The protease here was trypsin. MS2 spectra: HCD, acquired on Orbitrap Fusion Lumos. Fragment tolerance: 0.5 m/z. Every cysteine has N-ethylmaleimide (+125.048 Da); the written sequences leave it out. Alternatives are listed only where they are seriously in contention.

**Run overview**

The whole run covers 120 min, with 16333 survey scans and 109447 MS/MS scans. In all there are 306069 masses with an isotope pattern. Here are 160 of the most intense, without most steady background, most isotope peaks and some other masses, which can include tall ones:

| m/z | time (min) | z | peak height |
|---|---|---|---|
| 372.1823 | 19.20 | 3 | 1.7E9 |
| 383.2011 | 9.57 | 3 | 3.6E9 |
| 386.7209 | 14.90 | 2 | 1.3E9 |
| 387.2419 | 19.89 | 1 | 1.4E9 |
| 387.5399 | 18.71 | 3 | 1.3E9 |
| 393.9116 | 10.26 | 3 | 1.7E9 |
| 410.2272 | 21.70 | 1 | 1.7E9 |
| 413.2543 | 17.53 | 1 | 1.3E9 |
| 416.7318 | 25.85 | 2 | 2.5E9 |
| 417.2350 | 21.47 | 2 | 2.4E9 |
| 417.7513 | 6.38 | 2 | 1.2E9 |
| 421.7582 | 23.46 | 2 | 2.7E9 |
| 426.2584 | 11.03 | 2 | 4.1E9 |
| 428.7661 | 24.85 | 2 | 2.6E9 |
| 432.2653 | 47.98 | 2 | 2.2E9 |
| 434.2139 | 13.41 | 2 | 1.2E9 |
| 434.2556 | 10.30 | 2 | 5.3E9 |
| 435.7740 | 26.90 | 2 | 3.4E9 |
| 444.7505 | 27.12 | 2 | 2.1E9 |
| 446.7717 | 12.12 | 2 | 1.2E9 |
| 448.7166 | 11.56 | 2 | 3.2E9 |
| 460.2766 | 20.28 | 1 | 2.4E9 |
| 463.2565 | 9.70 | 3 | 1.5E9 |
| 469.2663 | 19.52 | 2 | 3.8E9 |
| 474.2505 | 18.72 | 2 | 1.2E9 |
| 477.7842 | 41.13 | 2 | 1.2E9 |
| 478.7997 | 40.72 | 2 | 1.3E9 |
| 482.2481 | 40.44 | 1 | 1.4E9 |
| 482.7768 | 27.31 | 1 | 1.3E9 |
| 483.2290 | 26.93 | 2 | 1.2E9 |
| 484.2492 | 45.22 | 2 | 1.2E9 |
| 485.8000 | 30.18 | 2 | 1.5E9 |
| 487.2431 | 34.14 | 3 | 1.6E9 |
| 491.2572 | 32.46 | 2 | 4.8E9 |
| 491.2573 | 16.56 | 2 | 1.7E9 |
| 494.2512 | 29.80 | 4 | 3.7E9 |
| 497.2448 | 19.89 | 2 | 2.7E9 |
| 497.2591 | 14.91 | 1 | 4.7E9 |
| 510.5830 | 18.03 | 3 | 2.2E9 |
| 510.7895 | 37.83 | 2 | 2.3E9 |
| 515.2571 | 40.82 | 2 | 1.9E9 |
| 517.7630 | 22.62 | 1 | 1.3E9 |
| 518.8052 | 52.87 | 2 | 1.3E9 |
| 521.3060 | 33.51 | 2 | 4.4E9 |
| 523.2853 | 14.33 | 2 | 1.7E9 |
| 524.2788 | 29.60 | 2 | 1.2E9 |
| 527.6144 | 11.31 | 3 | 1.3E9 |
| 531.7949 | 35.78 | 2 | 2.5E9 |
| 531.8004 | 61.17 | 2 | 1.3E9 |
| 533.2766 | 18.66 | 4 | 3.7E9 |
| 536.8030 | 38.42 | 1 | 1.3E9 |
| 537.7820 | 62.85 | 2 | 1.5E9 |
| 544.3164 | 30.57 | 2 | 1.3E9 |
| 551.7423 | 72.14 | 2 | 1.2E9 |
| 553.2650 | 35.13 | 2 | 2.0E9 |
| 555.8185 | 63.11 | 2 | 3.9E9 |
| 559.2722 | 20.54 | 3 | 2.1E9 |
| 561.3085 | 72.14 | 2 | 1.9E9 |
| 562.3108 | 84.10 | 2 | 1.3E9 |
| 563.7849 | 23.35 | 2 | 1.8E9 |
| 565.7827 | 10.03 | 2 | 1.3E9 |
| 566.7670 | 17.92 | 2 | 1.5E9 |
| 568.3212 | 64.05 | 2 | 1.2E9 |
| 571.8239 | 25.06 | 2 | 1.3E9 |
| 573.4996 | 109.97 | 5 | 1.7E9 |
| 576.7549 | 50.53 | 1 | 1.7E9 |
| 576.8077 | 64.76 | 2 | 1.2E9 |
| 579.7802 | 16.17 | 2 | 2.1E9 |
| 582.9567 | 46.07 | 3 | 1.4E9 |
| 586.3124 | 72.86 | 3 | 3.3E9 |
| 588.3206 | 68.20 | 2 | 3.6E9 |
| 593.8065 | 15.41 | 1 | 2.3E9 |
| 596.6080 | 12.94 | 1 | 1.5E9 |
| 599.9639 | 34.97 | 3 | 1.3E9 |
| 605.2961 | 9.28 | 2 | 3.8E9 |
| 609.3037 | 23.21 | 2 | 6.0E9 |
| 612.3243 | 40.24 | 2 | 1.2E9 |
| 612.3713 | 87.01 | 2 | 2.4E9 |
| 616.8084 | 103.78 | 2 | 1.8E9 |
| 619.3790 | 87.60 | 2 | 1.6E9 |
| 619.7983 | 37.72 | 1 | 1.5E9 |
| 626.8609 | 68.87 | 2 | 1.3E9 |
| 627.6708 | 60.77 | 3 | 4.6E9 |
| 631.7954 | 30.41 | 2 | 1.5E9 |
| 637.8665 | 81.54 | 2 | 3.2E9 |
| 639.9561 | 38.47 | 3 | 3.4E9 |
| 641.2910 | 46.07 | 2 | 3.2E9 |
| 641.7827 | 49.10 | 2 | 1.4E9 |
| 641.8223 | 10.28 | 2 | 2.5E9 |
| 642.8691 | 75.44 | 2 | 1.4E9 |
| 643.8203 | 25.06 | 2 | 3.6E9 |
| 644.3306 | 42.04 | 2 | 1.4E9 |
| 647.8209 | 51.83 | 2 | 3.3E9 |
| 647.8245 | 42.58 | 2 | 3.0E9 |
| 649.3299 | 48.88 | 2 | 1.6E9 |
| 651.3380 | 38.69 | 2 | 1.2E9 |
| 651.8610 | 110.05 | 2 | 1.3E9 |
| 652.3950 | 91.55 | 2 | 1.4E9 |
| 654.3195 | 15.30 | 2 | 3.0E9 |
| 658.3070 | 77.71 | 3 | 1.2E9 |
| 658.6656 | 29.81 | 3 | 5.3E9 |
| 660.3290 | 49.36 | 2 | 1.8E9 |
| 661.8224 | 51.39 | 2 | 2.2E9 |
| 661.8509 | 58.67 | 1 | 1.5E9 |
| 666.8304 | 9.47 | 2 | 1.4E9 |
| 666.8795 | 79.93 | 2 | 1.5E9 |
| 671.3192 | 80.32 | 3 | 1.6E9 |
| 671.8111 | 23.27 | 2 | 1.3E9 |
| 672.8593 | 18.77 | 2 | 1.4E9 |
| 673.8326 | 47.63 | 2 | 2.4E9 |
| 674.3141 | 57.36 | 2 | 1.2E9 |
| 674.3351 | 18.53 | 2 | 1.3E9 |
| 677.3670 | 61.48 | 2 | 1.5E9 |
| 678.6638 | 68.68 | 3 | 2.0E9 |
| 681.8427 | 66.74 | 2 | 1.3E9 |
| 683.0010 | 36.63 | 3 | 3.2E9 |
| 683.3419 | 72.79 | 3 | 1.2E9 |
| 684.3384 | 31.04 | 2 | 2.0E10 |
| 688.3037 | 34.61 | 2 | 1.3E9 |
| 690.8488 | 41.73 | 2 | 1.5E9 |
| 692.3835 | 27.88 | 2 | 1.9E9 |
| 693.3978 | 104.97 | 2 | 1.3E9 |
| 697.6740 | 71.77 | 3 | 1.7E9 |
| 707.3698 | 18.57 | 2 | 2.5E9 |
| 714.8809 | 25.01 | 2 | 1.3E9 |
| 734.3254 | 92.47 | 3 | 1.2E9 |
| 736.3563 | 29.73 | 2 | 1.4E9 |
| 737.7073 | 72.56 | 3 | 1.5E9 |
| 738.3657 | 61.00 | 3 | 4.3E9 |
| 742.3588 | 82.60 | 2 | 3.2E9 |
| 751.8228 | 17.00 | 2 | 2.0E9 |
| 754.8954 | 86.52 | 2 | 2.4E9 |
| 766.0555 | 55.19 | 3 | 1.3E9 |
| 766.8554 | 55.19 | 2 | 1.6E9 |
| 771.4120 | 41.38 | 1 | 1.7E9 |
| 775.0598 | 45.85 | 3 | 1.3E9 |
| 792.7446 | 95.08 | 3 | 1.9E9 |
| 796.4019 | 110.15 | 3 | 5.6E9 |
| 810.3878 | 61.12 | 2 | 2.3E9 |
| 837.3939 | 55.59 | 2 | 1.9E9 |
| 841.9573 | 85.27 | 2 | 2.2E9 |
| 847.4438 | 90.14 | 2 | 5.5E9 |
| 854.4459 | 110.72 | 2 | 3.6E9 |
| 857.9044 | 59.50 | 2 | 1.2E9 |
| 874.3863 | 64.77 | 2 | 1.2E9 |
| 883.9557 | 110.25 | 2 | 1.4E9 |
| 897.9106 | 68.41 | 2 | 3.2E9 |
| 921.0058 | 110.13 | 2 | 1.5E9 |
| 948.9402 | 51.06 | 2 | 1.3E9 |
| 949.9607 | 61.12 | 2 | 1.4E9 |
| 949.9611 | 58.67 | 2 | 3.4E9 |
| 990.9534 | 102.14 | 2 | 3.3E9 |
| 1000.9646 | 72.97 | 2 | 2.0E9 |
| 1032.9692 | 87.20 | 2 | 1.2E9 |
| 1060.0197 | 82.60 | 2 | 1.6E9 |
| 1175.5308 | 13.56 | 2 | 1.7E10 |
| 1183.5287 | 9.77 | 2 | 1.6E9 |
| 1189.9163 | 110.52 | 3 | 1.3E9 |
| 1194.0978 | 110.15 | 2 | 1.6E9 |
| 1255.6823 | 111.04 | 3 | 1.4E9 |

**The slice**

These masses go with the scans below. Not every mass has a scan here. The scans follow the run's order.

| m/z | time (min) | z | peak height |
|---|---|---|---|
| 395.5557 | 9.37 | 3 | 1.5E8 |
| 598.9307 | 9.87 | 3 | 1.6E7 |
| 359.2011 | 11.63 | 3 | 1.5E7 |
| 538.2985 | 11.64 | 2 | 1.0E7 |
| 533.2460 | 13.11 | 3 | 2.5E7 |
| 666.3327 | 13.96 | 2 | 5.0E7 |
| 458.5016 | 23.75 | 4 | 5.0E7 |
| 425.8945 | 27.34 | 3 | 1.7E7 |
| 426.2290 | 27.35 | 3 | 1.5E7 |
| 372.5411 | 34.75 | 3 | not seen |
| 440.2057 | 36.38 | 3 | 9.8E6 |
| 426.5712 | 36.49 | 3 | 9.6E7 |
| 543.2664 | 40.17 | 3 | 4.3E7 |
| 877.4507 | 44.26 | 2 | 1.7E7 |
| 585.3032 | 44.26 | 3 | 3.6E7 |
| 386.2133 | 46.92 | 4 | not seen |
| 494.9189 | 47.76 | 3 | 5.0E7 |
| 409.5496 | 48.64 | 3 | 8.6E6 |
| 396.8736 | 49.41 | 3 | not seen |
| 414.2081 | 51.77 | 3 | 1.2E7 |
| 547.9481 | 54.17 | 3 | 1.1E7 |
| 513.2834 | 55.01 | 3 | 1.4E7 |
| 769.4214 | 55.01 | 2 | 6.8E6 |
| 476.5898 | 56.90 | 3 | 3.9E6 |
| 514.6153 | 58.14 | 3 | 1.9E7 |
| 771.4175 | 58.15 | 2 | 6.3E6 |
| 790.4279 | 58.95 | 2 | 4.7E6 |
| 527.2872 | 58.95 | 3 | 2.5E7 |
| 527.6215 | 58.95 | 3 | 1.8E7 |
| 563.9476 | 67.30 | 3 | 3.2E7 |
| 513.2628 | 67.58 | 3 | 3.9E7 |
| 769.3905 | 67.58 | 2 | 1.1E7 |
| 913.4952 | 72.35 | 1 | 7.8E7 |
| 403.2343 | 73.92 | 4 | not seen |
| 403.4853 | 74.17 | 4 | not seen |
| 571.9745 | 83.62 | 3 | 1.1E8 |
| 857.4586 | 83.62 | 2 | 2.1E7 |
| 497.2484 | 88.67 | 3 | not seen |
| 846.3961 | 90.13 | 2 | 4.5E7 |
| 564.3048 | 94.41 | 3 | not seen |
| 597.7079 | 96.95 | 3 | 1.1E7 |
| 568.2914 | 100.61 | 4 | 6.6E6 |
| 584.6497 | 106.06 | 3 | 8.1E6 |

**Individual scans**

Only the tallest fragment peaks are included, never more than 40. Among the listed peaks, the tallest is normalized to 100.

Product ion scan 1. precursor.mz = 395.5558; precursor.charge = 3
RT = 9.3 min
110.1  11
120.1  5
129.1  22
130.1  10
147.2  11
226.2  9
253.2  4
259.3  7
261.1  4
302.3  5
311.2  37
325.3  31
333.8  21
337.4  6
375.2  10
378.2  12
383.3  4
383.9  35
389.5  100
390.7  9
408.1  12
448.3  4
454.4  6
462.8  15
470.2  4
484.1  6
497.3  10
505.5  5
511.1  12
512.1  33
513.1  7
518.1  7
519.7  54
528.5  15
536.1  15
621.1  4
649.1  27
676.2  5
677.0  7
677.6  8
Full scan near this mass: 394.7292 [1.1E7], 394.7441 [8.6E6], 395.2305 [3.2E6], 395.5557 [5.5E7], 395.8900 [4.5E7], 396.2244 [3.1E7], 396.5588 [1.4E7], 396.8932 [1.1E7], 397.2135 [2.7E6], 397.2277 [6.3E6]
Peak labels: y2 +NK at 261.1, y3 +F at 408.1, b4 at 512.1, b5 +H at 649.1, b5(2+) at 325.3, b7(2+) +QF at 462.8, b8(2+) +N at 519.7, b8-NH3(2+) or b8-H2O(2+) at 511.1, y4 or y8(2+) at 536.1, b4 isotope at 513.1
Ranked matches:
* LRLEHQFNK, high

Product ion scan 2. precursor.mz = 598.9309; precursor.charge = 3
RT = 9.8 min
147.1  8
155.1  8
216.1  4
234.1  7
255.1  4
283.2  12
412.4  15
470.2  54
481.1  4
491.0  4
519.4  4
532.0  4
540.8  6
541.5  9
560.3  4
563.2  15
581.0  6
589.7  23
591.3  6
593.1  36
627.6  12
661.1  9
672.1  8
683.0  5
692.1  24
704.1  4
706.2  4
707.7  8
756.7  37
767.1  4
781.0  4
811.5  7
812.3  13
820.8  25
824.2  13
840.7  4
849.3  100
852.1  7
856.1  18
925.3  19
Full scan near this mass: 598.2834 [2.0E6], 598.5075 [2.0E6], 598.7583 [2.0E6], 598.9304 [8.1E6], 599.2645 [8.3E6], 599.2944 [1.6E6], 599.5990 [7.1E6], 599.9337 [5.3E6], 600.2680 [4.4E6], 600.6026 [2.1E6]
Peak labels: y1 +K at 147.1, y2 +S at 234.1, y7 at 824.2, y8(2+) +D at 470.2, y11(2+) +EAD at 627.6, y12(2+) +E at 692.1, y13(2+) +E at 756.7, y14(2+) +Q at 820.8, y15(2+) +G at 849.3, b2 +PG at 155.1, b3 +Q at 283.2, b8 at 856.1, b13(2+) at 707.7, y2-H2O at 216.1, a3 at 255.1, y10(2+) or y5-H2O at 563.2, y14-H2O(2+) or y14-NH3(2+) at 812.3, prec-H2O(3+) at 593.1
Ranked matches:
* PGQEEEADDRSEAFSK, high

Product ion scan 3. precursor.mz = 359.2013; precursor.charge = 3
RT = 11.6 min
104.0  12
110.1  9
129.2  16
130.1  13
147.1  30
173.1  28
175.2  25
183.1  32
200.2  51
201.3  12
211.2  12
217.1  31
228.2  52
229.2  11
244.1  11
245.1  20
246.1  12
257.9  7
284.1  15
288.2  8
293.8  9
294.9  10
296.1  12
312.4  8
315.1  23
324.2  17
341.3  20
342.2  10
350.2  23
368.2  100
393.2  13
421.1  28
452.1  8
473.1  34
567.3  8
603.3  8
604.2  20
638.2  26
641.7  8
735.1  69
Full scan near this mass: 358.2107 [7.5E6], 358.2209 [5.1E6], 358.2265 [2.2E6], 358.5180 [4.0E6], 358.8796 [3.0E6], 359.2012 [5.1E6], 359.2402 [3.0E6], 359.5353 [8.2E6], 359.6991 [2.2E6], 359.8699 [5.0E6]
Peak labels: y1 +K at 147.1, y3 +PA at 315.1, y4 +H at 452.1, y5 +D at 567.3, y5(2+) at 284.1, y6 +A at 638.2, y7 +P at 735.1, y7(2+) at 368.2, b2 +LN at 228.2, b3 +I at 341.3, b2-NH3 at 211.2, b3-NH3 at 324.2, a2 or y2-H2O at 200.2, imm. H at 110.1
Ranked matches:
* LNIPADHPAK, high

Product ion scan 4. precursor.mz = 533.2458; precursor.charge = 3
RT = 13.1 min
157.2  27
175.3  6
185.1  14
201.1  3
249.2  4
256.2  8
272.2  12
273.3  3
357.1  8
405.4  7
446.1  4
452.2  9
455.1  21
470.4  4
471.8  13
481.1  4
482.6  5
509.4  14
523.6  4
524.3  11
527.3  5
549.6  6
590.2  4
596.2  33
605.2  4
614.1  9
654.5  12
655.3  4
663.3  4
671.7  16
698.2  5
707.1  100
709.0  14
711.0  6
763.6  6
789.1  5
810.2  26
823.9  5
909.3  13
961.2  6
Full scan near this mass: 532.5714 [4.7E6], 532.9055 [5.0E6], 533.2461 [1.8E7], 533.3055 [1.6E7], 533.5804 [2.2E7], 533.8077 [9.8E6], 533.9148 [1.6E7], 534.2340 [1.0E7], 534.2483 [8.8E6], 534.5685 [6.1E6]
Peak labels: y1 +R at 175.3, y7 at 961.2, y7(2+) at 481.1, y8(2+) +H at 549.6, y9(2+) +E at 614.1, y10(2+) +D at 671.7, y11(2+) +A at 707.1, b2 +AL at 185.1, b3 +A at 256.2, y2-H2O at 272.2, y9-H2O(2+) at 605.2, a2 or y1-H2O at 157.2, prec-H2O(3+) at 527.3
Ranked matches:
* ALADEHHLEYEDR, high

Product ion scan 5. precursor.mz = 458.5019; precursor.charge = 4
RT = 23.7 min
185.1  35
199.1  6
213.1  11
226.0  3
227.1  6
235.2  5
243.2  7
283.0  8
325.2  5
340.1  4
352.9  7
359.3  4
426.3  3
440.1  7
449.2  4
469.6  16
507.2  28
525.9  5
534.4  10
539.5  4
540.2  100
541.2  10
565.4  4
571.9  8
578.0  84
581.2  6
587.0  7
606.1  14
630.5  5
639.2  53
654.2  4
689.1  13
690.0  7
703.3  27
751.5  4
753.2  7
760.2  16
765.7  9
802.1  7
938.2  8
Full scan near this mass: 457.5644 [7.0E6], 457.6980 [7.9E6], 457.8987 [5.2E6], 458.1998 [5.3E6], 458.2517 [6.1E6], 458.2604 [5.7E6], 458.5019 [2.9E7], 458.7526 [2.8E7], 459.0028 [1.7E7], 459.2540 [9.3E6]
Peak labels: y6(2+) at 352.9, y8 +PH at 938.2, y11(2+) +PEL at 639.2, y12(2+) +K at 703.3, y13(2+) +N at 760.2, y14(3+) +V at 540.2, y15(3+) +L at 578.0, b2 +VL at 213.1, b4 +VN at 426.3, a2 at 185.1, y8(2+) or y12(3+) at 469.6
Ranked matches:
* VLVNKPELPHHEFGSK, high

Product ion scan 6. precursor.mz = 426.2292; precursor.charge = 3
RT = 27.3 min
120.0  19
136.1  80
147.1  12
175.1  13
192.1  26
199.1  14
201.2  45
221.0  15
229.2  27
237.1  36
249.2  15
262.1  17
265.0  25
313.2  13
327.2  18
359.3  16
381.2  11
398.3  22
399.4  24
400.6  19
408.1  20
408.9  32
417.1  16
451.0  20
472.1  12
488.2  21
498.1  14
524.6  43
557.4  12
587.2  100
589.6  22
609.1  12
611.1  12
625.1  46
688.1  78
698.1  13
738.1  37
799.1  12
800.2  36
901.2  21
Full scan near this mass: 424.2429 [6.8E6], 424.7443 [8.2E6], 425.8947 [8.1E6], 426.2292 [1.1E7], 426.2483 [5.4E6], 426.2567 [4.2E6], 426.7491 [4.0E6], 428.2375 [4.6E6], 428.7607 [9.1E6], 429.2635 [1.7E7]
Peak labels: y1 +R at 175.1, y2 +S at 262.1, y3 +H at 399.4, y7(2+) at 400.6, y8(2+) +T at 451.0, y9(2+) +F at 524.6, b2 +VE at 229.2, a2 at 201.2, imm. F at 120.0
Ranked matches:
* VEFTSTLVHSR as its M+1 isotope, high

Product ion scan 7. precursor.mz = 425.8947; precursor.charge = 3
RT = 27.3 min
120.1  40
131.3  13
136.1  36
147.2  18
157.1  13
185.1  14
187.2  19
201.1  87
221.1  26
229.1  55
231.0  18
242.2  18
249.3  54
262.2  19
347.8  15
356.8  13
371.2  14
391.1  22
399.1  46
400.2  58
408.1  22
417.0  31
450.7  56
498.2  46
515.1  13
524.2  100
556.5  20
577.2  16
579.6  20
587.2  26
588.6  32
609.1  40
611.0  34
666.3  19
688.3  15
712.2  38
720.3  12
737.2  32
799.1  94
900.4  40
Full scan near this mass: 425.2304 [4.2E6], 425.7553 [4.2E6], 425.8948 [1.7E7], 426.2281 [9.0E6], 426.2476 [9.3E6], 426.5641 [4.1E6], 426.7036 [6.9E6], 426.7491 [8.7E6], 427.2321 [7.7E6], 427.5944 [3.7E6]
Peak labels: y2 +SR at 262.2, y3 +H at 399.1, y4 +V at 498.2, y6 +TL at 712.2, y6(2+) at 356.8, y7 +S at 799.1, y7(2+) at 400.2, y8 +T at 900.4, y8(2+) at 450.7, y9(2+) +F at 524.2, y10(2+) +E at 588.6, b2 +VE at 229.1, y1-H2O at 157.1, y6-H2O(2+) at 347.8, y7-H2O(2+) at 391.1, a2 at 201.1, imm. F at 120.1
Ranked matches:
* VEFTSTLVHSR, high

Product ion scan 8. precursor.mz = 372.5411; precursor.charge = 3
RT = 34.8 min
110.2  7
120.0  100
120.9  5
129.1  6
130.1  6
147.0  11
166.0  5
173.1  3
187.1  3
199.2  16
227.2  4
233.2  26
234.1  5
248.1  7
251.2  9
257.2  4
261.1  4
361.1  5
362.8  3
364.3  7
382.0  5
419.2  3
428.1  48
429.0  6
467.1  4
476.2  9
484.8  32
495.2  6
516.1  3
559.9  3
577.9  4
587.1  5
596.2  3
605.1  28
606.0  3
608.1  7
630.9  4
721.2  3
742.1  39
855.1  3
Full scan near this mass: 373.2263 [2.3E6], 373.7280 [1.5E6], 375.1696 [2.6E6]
Peak labels: y1 +K at 147.0, y2 +T at 248.1, y3 +L at 361.1, y4 +D at 476.2, y5 +E at 605.1, y7(2+) +IH at 428.1, y8(2+) +L at 484.8, b2 +FL at 261.1, y1-H2O at 129.1, y7-H2O(2+) at 419.2, a2 at 233.2, imm. F at 120.0, y5 isotope at 606.0
Ranked matches:
* FLIHEDLTK, high

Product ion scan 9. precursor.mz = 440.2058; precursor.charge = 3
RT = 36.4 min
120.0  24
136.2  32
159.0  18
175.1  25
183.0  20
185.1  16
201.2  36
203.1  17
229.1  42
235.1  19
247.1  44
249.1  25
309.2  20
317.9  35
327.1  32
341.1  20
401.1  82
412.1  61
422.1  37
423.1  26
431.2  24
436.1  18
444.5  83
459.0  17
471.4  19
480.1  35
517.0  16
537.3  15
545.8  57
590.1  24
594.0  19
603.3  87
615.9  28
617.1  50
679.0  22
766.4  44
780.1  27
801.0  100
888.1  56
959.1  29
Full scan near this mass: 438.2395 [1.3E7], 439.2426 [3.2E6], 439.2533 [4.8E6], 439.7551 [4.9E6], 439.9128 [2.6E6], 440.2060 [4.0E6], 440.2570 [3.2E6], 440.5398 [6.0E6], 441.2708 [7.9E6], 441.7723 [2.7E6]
Peak labels: y1 +R at 175.1, y3 +HF at 459.0, y4 +M at 590.1, y6 +PN at 801.0, y6(2+) at 401.1, y7 +S at 888.1, y7(2+) at 444.5, y8 +A at 959.1, y8(2+) at 480.1, y9(2+) +M at 545.8, y10(2+) +D at 603.3, b2 +ID at 229.1, imm. F at 120.0
Ranked matches:
* IDMASPNMHFR, high

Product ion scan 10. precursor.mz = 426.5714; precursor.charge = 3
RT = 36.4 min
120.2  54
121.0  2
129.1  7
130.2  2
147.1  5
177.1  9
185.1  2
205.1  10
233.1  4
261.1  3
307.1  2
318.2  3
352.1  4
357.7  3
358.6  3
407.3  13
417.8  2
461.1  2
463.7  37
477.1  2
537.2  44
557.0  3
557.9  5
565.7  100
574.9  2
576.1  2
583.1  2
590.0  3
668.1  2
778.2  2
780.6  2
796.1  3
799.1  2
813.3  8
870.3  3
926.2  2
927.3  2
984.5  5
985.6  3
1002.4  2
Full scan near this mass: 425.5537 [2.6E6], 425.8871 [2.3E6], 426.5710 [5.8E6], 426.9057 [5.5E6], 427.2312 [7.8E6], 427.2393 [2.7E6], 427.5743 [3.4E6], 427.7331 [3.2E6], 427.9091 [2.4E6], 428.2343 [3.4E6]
Peak labels: y1 +K at 147.1, y2 +N at 261.1, y4 +EA at 461.1, y6(2+) +RP at 357.7, y7 +V at 813.3, y7(2+) at 407.3, y8(2+) +I at 463.7, y9(2+) +F at 537.2, y10(2+) +G at 565.7, b2 +FG at 205.1, b3 +F at 352.1, y1-H2O at 129.1, a2 at 177.1, imm. F at 120.2
Ranked matches:
* FGFIVRPEANK, high

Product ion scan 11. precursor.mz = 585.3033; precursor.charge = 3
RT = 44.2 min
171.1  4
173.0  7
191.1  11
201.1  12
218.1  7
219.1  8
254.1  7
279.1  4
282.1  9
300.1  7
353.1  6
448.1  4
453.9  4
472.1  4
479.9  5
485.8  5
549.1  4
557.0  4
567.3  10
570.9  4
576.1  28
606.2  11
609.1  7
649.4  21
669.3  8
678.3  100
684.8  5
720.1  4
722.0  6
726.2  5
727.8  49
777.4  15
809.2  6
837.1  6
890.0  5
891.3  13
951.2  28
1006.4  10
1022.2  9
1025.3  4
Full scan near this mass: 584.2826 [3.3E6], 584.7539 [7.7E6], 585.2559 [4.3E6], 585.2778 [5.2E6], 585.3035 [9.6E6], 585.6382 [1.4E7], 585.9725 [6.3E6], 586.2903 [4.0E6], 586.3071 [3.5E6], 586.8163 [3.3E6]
Peak labels: y2 +AK at 218.1, y10(2+) at 570.9, y11(2+) +A at 606.2, y13(2+) +GS at 678.3, y14(2+) +V at 727.8, y14(3+) at 485.8, y15(2+) +V at 777.4, b2 +EA at 201.1, b3-H2O at 282.1, a2 at 173.0
Ranked matches:
* EAVVGSADSEHIELVAK, high

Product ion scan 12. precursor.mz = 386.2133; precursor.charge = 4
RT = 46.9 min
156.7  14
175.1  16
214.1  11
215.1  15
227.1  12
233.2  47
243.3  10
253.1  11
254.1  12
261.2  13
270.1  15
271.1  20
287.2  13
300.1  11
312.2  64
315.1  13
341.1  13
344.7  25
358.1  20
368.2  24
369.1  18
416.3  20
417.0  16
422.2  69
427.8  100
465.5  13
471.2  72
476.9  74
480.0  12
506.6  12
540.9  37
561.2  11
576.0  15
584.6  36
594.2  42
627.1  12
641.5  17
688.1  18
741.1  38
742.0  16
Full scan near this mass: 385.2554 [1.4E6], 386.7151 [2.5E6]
Peak labels: y1 +R at 175.1, y2 +H at 312.2, y2(2+) at 156.7, y3(2+) +D at 214.1, y4 +N at 540.9, y4(2+) at 271.1, y5 +F at 688.1, y5(2+) at 344.7, y8(2+) +PLN at 506.6, y9(2+) +R at 584.6, y10(2+) +I at 641.5, y11(3+) +F at 476.9, b2 +LF at 261.2, b7(2+) at 427.8, a2 at 233.2
Ranked matches:
* LFIRPLNFNDHR, high

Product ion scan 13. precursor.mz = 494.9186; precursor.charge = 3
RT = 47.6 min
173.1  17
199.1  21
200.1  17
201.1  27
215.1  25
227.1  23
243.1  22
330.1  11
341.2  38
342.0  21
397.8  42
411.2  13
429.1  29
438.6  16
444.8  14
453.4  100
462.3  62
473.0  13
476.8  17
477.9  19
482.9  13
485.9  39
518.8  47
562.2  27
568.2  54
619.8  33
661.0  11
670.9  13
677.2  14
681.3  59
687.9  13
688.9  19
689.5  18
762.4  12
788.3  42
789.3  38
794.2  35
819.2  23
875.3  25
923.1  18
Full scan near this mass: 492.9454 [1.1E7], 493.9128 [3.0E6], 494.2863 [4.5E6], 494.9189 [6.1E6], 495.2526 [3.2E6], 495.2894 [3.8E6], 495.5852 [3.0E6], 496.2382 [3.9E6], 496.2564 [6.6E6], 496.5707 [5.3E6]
Peak labels: y5 at 568.2, y6 +I at 681.3, y7 +I at 794.2, y7(2+) at 397.8, y8(2+) +E at 462.3, y9(2+) +I at 518.8, y10(2+) +S at 562.2, y11(2+) +D at 619.8, y12(2+) +D at 677.2, y6(2+) or y3 at 341.2
Ranked matches:
* EDDSIEIINIHGK, high

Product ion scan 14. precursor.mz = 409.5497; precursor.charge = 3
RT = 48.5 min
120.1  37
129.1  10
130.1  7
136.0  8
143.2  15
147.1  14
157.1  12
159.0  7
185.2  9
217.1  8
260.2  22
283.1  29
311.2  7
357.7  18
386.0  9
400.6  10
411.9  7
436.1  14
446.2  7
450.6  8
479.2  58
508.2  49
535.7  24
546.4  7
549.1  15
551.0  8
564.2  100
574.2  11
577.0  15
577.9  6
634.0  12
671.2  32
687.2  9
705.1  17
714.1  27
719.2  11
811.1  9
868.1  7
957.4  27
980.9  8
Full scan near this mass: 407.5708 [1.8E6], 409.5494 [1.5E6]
Peak labels: y1 +K at 147.1, y2 +L at 260.2, y4 +GE at 446.2, y6 +HM at 714.1, y7(2+) +W at 450.6, y8 +G at 957.4, y8(2+) at 479.2, y9(2+) +I at 535.7, y10(2+) +G at 564.2, b2 +VG at 157.1, a2 or y1-H2O at 129.1, y6(2+) or y9(3+) at 357.7, imm. W at 159.0
Ranked matches:
* VGIGWHMGELK, high

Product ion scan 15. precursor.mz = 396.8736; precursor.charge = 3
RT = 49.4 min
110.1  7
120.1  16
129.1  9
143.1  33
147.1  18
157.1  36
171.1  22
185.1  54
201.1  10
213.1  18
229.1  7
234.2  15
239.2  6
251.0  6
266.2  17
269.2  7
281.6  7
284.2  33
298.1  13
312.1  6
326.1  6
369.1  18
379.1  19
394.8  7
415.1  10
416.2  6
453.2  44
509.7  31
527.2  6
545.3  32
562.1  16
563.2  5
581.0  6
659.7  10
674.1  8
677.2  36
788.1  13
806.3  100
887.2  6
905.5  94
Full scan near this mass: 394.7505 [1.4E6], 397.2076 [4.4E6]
Peak labels: y1 +K at 147.1, y3 +MH at 415.1, y4 +F at 562.1, y4(2+) at 281.6, y5 +D at 677.2, y6 +E at 806.3, y8(2+) +IV at 509.7, y9(2+) +A at 545.3, b2 +VA at 171.1, y1-H2O at 129.1, y6-H2O(2+) at 394.8, a2 at 143.1, b3-H2O or y2-H2O at 266.2, y2 or b3 at 284.2, b7-H2O(2+) or b7-NH3(2+) at 379.1, y7(2+) or b8(2+) at 453.2, b8 or y7 at 905.5, imm. H at 110.1, imm. F at 120.1, y4 isotope at 563.2
Ranked matches:
* VAIVEDFMHK, high

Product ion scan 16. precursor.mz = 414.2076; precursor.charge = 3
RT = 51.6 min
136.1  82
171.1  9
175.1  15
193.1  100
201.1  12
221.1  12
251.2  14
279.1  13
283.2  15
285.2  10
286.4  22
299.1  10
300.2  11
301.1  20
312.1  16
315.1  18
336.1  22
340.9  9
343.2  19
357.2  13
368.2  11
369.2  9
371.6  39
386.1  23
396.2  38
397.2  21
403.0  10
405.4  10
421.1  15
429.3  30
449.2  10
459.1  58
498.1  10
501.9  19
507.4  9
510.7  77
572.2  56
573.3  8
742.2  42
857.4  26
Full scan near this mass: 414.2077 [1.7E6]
Peak labels: y1 +R at 175.1, y2 +H at 312.1, y3 +F at 459.1, y4 +I at 572.2, y5(2+) +L at 343.2, y6 +G at 742.2, y6(2+) at 371.6, y7 +D at 857.4, y7(2+) at 429.3, y8(2+) +Y at 510.7, y8(3+) at 340.9, a2 at 193.1, imm. Y at 136.1, y4 isotope at 573.3
Ranked matches:
* GYYDGLIFHR, high

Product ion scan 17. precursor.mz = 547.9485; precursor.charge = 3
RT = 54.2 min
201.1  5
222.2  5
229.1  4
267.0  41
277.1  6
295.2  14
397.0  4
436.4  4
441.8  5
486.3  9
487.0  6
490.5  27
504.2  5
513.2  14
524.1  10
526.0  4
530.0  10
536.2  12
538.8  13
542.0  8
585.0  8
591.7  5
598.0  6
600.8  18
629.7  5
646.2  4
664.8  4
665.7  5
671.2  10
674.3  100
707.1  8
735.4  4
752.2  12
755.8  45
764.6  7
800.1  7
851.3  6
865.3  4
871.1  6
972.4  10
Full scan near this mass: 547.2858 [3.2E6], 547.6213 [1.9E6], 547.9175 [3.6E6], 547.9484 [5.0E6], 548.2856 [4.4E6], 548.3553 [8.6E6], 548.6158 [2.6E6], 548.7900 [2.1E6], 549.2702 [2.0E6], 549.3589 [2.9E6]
Peak labels: y4 at 513.2, y6 +GT at 671.2, y7 +E at 800.1, y9 +TA at 972.4, y9(2+) at 487.0, y10(2+) +V at 536.2, y11(2+) +E at 600.8, y12(2+) +F at 674.3, y13(2+) +Y at 755.8, y13(3+) at 504.2, b2 +MY at 295.2, b8(2+) at 486.3, y11-H2O(2+) at 591.7, a2 at 267.0, prec-H2O(3+) at 542.0
Ranked matches:
* MYFEVTAEGTPLRK, high

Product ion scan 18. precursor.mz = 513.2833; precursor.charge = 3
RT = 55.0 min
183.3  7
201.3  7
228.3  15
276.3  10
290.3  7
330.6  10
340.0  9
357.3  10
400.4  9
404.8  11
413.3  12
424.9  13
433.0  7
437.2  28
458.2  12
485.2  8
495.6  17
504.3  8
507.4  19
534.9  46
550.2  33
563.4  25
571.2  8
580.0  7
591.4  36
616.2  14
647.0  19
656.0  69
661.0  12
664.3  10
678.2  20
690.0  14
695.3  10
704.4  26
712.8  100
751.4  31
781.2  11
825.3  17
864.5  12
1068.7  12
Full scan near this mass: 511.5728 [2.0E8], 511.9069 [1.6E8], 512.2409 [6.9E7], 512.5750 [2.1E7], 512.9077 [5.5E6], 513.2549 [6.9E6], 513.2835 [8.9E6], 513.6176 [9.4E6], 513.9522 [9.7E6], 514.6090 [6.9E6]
Peak labels: y4 at 563.4, y5 +T at 664.3, y6 +S at 751.4, y7 +I at 864.5, y7(2+) at 433.0, y9 +GF at 1068.7, y9(2+) at 534.9, y10(2+) +L at 591.4, y11(2+) +E at 656.0, y12(2+) +N at 712.8, b2 +IN at 228.3, b3 +E at 357.3, y11-H2O(2+) at 647.0, prec-H2O(3+) at 507.4
Ranked matches:
* INELGFISTPYRK, high

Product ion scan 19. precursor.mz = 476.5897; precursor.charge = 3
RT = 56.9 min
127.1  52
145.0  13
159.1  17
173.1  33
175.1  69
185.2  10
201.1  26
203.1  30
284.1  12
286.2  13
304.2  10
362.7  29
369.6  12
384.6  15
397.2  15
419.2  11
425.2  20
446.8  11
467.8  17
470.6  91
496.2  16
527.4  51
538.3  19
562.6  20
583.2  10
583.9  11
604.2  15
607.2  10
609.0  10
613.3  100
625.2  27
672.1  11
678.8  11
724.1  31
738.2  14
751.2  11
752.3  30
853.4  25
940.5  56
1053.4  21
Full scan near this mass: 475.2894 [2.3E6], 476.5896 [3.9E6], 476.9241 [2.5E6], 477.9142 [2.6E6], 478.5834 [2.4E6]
Peak labels: y2 +HK at 284.1, y3 +I at 397.2, y4 +V at 496.2, y5 +E at 625.2, y7 +DI at 853.4, y8 +S at 940.5, y9 +L at 1053.4, y9(2+) at 527.4, y10(2+) +A at 562.6, y11(2+) +T at 613.3, y12(2+) +M at 678.8, b2 +AM at 203.1, y5-H2O at 607.2, y11-H2O(2+) at 604.2, a2 at 175.1
Ranked matches:
* AMTALSDIEVIHK, high

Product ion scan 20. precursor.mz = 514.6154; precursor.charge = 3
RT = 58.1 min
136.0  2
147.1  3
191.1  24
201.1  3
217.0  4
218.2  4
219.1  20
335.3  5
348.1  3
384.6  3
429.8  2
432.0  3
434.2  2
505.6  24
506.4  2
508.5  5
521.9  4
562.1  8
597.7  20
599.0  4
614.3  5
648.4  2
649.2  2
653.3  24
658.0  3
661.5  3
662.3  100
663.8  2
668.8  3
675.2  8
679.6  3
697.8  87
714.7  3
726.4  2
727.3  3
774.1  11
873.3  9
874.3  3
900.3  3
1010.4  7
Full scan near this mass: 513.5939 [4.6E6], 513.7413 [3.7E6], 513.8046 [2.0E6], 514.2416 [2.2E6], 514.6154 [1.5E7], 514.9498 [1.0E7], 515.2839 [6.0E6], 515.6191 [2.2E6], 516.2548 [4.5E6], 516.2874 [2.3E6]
Peak labels: y1 +K at 147.1, y2 +A at 218.2, y6 at 675.2, y7 +V at 774.1, y8 +V at 873.3, y9 +H at 1010.4, y9(2+) at 505.6, y10(2+) +L at 562.1, y12(2+) +EA at 662.3, y13(2+) +A at 697.8, b2 +FA at 219.1, b3 +E at 348.1, b6(2+) +ALH at 335.3, b7(2+) +V at 384.6, b8(2+) +V at 434.2, y12-H2O(2+) at 653.3, a2 at 191.1, y8 isotope at 874.3
Ranked matches:
* FAEALHVVNETLAK, high

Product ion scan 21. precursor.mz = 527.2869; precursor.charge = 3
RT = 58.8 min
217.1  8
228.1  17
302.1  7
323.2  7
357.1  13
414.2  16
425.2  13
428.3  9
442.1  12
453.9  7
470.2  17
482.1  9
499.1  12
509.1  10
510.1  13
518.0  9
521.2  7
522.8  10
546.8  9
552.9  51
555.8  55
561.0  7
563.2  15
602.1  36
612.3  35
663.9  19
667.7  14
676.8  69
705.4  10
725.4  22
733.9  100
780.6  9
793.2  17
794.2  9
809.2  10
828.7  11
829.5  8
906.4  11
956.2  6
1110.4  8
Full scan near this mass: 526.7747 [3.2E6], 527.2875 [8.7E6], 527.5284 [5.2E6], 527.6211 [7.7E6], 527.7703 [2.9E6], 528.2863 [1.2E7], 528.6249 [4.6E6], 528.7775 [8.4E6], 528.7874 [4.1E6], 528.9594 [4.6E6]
Peak labels: y4 at 563.2, y6 +ET at 793.2, y7 +I at 906.4, y7(2+) at 453.9, y9 +GF at 1110.4, y9(2+) at 555.8, y10(2+) +L at 612.3, y11(2+) +E at 676.8, y12(2+) +N at 733.9, b2 +IN at 228.1, b3 +E at 357.1, b4 +L at 470.2, y9-H2O(2+) at 546.8, y11-H2O(2+) at 667.7, b5-NH3 at 510.1, a4 at 442.1, a5 at 499.1, b9(2+) or b5-H2O at 509.1, prec-H2O(3+) at 521.2, y6 isotope at 794.2
Ranked matches:
* INELGFIETPYRK, high

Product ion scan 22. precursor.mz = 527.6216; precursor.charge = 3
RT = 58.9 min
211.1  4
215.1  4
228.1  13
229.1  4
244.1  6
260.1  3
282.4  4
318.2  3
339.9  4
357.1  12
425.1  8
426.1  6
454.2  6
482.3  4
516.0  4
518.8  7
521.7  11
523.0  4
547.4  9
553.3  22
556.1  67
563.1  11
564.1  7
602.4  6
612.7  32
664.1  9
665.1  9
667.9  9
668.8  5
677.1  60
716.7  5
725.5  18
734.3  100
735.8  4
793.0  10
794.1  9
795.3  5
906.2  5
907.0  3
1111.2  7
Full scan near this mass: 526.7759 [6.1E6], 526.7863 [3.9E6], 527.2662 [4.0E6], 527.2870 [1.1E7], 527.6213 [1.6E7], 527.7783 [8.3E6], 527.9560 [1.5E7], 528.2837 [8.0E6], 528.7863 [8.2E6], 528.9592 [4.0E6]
Peak labels: y4 at 563.1, y5 +T at 664.1, y6 +E at 793.0, y7 +I at 906.2, y9(2+) +GF at 556.1, y10(2+) +L at 612.7, y11(2+) +E at 677.1, y12(2+) +N at 734.3, b2 +IN at 228.1, b3 +E at 357.1, y9-NH3(2+) at 547.4, y11-H2O(2+) at 667.9, y12-NH3(2+) at 725.5, b3-NH3 at 339.9, y7 isotope at 907.0
Ranked matches:
* INELGFIETPYRK as its M+1 isotope, high

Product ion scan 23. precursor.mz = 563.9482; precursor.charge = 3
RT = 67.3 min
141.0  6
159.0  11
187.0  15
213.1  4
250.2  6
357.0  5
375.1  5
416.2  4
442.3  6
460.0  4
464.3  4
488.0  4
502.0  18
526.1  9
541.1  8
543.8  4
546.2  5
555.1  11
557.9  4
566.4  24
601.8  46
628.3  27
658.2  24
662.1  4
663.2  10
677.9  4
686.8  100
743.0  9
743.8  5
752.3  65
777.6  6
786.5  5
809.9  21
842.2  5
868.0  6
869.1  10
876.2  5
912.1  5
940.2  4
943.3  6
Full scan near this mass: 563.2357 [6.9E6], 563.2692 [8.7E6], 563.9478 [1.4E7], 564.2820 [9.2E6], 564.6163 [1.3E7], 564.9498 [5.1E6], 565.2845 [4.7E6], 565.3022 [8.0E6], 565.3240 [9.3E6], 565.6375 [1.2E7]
Peak labels: y3 +RLK at 416.2, y5 +PD at 628.3, y7 +VD at 842.2, y8 +T at 943.3, y10(2+) +GM at 566.4, y11(2+) +A at 601.8, y12(2+) +L at 658.2, y13(2+) +G at 686.8, y14(2+) +M at 752.3, y14(3+) at 502.0, y15(2+) +D at 809.9, b2 +AD at 187.0, b4 +MG at 375.1, b5 +L at 488.0, b4-H2O at 357.0, b6-H2O at 541.1, a5 at 460.0, y6 or y14-H2O(2+) at 743.0
Ranked matches:
* ADMGLAGMTVDPDRLK, high

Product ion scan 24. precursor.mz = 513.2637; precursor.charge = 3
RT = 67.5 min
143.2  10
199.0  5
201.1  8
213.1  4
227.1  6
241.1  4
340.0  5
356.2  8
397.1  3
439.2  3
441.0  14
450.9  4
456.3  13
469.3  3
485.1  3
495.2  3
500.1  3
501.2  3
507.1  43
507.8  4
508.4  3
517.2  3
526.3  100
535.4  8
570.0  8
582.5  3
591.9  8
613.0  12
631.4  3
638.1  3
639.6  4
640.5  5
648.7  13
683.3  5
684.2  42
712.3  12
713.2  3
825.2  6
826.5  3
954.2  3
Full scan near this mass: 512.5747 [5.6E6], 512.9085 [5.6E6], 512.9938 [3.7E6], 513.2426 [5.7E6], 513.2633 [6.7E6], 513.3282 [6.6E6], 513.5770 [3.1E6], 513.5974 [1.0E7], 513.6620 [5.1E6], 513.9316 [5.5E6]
Peak labels: y3 +HLK at 397.1, y3(2+) at 199.0, y5 +SE at 613.0, y6 +V at 712.3, y8 +EI at 954.2, y11(2+) +DIP at 640.5, b11(2+) at 639.6, y9(2+) or y4 at 526.3
Ranked matches:
* EEDIPEIVSEHLK, high

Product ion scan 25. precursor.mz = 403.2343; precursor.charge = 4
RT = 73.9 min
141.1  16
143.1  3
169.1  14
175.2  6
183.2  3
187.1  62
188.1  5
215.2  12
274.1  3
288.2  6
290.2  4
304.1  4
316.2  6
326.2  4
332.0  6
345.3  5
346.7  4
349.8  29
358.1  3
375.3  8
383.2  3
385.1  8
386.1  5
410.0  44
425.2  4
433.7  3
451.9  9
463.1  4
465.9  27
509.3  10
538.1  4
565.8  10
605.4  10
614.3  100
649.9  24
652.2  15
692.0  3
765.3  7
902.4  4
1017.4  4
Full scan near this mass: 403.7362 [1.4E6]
Peak labels: y1 +R at 175.2, y2 +I at 288.2, y3 +H at 425.2, y4 +L at 538.1, y5 +N at 652.2, y6 +I at 765.3, y7 +H at 902.4, y7(2+) at 451.9, y8 +D at 1017.4, y8(2+) at 509.3, y9(2+) +L at 565.8, y10(2+) +P at 614.3, y10(3+) at 410.0, y11(2+) +A at 649.9, y11(3+) at 433.7, y12(3+) +P at 465.9, b2 +TL at 215.2, b4 +PA at 383.2, y10-H2O(2+) at 605.4, a2 at 187.1
Ranked matches:
* TLPAPLDHINLHIR, high

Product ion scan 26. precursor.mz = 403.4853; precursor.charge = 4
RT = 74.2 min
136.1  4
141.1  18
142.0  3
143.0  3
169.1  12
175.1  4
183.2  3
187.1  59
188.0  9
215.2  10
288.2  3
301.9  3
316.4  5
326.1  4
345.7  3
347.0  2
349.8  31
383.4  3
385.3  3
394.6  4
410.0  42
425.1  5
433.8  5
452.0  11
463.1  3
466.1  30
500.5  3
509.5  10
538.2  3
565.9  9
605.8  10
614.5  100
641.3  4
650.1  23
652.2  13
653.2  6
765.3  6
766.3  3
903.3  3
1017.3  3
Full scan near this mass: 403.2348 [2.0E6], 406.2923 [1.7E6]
Peak labels: y1 +R at 175.1, y2 +I at 288.2, y3 +H at 425.1, y4 +L at 538.2, y5 +N at 652.2, y6 +I at 765.3, y7(2+) +H at 452.0, y8 +D at 1017.3, y8(2+) at 509.5, y9(2+) +L at 565.9, y10(2+) +P at 614.5, y10(3+) at 410.0, y11(2+) +A at 650.1, y12(3+) +P at 466.1, b2 +TL at 215.2, b7-H2O(2+) at 345.7, a2 at 187.1, y10-NH3(2+) or y10-H2O(2+) at 605.8, y5 isotope at 653.2, y6 isotope at 766.3
Ranked matches:
* TLPAPLDHINLHIR as its M+1 isotope, high

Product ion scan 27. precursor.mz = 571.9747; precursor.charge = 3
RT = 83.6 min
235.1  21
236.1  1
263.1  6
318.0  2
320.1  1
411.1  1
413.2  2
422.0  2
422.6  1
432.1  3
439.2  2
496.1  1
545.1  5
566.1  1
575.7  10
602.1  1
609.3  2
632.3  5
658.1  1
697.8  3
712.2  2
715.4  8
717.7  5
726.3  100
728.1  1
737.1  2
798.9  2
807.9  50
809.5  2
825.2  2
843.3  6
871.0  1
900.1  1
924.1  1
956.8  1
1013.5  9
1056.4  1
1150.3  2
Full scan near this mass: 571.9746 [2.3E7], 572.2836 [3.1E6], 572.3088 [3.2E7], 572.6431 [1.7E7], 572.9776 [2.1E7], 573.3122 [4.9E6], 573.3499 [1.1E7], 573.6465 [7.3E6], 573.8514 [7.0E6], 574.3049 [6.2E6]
Peak labels: y3 +QER at 432.1, y4 +L at 545.1, y6 +GL at 715.4, y7 +Q at 843.3, y9 +GI at 1013.5, y10(2+) +H at 575.7, y11(2+) +L at 632.3, y12(2+) +M at 697.8, y13(2+) +G at 726.3, y14(2+) +Y at 807.9, b2 +VY at 263.1, b3 +G at 320.1, y7-H2O(2+) at 413.2, y14-H2O(2+) at 798.9, a2 at 235.1
Ranked matches:
* VYGMLHGIQGLLQER, high

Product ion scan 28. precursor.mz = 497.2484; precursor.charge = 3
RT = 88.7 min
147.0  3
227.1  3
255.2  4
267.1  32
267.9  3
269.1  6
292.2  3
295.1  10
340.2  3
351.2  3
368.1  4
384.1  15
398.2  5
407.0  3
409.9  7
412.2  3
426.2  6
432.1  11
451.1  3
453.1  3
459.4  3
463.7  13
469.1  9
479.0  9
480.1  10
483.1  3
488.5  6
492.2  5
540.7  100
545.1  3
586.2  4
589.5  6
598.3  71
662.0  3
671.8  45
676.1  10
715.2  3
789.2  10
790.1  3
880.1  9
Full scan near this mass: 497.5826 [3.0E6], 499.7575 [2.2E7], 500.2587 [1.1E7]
Peak labels: y1 +K at 147.0, y4 +PGM at 432.1, y5 +L at 545.1, y6 +M at 676.1, y7 +I at 789.2, y8(2+) +H at 463.7, y9(2+) +G at 492.2, y10(2+) +P at 540.7, y11(2+) +D at 598.3, y12(2+) +F at 671.8, b2 +FF at 295.1, b3 +D at 409.9, b6(2+) +PGH at 351.2, a2 at 267.1, a4 at 479.0, y7 isotope at 790.1
Ranked matches:
* FFDPGHIMLPGMK, high

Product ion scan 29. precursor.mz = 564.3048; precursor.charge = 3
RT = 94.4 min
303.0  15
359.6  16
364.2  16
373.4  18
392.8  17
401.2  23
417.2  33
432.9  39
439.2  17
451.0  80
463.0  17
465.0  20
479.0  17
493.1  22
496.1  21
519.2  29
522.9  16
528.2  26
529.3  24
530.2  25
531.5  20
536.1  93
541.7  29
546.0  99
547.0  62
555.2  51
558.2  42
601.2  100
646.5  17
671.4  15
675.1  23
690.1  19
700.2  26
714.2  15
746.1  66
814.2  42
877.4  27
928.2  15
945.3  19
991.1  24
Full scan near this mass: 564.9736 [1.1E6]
Peak labels: y3 +ILR at 401.2, y4 +E at 530.2, y5 +A at 601.2, y6 +V at 700.2, y7 +N at 814.2, y8 +M at 945.3, b6 at 528.2, b8 +FA at 746.1, b8(2+) at 373.4, b9 +M at 877.4, b9(2+) at 439.2, b10 +N at 991.1, b10(2+) at 496.1, b11(2+) +V at 546.0, b7 or y12(2+) at 675.1, prec-H2O(3+) at 558.2
Ranked matches:
* GRGAVSFAMNVAEILR, high

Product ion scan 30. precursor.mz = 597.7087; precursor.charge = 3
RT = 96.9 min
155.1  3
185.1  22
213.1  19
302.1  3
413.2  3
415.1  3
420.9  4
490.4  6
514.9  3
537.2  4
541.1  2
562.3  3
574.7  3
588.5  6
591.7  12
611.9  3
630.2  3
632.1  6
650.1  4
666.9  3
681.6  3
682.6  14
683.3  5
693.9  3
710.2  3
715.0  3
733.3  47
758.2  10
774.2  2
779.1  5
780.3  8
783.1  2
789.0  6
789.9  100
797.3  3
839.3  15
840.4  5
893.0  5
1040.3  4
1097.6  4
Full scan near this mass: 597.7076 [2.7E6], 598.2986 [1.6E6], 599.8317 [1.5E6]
Peak labels: y8(2+) at 420.9, y13(2+) at 682.6, y14(2+) +T at 733.3, y15(2+) +I at 789.9, y16(2+) +V at 839.3, b2 +IV at 213.1, b14(2+) at 710.2, a2 at 185.1, prec-H2O(3+) at 591.7
Ranked matches:
* IVITTGRPLPGVVDILK, fairly high

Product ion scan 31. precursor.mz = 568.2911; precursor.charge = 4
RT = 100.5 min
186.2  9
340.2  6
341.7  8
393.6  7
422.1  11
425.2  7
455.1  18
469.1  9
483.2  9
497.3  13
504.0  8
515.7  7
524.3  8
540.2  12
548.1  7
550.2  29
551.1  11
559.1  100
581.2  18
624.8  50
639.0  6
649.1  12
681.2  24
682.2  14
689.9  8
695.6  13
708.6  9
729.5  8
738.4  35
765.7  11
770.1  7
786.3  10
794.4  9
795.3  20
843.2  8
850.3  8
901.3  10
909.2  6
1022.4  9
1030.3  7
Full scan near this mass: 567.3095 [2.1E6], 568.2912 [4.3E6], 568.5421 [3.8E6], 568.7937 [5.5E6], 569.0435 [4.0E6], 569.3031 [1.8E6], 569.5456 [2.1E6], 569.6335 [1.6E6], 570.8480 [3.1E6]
Peak labels: y3 +LHR at 425.2, y4 +V at 524.3, y5 +D at 639.0, y6 +M at 770.1, y7 +M at 901.3, y8 +E at 1030.3, y8(2+) at 515.7, y9(2+) +M at 581.2, y10(2+) +S at 624.8, y11(2+) +L at 681.2, y12(2+) +N at 738.4, y18(3+) at 695.6, b5 at 483.2, b7(2+) +AQ at 341.7, b8 +L at 795.3, b9 +N at 909.2, b10 +L at 1022.4, b9(2+) or a5 at 455.1
Ranked matches:
* GKPSIAQLNLSMEMMDVLHR, high

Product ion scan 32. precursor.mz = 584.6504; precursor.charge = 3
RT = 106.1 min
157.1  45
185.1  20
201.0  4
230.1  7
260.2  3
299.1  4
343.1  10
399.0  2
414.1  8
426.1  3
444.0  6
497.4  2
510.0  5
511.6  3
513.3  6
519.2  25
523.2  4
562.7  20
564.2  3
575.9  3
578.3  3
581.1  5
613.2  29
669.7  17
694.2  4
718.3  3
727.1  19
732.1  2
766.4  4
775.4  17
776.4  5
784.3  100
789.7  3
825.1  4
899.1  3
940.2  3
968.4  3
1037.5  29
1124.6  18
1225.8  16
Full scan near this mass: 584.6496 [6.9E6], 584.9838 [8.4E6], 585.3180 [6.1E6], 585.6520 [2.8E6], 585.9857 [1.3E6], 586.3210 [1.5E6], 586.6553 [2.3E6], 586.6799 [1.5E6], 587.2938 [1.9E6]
Peak labels: y2 +LK at 260.2, y5 +AHL at 581.1, y6 +L at 694.2, y9 +PDM at 1037.5, y9(2+) at 519.2, y10 +S at 1124.6, y10(2+) at 562.7, y11 +T at 1225.8, y11(2+) at 613.2, y12(2+) +L at 669.7, y13(2+) +D at 727.1, y14(2+) +N at 784.3, b2 +AI at 185.1, b3 +N at 299.1, b4 +D at 414.1, y5-NH3 at 564.2, y13-H2O(2+) at 718.3, y14-H2O(2+) at 775.4, a2 at 157.1
Ranked matches:
* AINDLTSPDMLAHLLK, high

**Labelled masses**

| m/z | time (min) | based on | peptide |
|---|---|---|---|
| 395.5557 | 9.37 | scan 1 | LRLEHQFNK |
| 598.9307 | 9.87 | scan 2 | PGQEEEADDRSEAFSK |
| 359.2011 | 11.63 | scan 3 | LNIPADHPAK |
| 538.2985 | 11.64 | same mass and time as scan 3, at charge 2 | LNIPADHPAK |
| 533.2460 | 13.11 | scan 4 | ALADEHHLEYEDR |
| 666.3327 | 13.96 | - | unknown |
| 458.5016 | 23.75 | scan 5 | VLVNKPELPHHEFGSK |
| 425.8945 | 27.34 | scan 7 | VEFTSTLVHSR |
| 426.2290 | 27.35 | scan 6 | VEFTSTLVHSR as its M+1 isotope |
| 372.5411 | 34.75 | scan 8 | FLIHEDLTK |
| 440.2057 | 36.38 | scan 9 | IDMASPNMHFR |
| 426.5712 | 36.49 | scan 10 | FGFIVRPEANK |
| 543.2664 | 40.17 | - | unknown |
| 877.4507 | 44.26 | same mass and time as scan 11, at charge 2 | EAVVGSADSEHIELVAK |
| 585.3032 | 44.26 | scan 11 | EAVVGSADSEHIELVAK |
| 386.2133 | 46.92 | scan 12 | LFIRPLNFNDHR |
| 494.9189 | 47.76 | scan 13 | EDDSIEIINIHGK |
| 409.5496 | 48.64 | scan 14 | VGIGWHMGELK |
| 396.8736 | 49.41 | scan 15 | VAIVEDFMHK |
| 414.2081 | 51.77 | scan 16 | GYYDGLIFHR |
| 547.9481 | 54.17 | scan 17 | MYFEVTAEGTPLRK |
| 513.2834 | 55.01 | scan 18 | INELGFISTPYRK |
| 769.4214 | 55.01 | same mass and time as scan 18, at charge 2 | INELGFISTPYRK |
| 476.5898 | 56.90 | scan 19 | AMTALSDIEVIHK |
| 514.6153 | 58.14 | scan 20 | FAEALHVVNETLAK |
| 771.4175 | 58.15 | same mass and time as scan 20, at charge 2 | FAEALHVVNETLAK |
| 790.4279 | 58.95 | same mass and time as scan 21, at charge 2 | INELGFIETPYRK |
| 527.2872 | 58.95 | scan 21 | INELGFIETPYRK |
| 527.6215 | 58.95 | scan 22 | INELGFIETPYRK as its M+1 isotope |
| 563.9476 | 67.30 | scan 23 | ADMGLAGMTVDPDRLK |
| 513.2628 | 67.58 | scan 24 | EEDIPEIVSEHLK |
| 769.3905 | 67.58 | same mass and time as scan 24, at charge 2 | EEDIPEIVSEHLK |
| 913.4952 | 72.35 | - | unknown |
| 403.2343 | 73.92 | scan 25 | TLPAPLDHINLHIR |
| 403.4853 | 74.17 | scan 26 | TLPAPLDHINLHIR as its M+1 isotope |
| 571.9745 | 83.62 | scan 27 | VYGMLHGIQGLLQER |
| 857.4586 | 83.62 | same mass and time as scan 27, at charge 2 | VYGMLHGIQGLLQER |
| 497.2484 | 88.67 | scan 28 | FFDPGHIMLPGMK |
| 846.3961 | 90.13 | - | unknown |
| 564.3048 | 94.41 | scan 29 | GRGAVSFAMNVAEILR |
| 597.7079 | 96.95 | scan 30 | IVITTGRPLPGVVDILK |
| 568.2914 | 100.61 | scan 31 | GKPSIAQLNLSMEMMDVLHR |
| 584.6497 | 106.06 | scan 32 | AINDLTSPDMLAHLLK |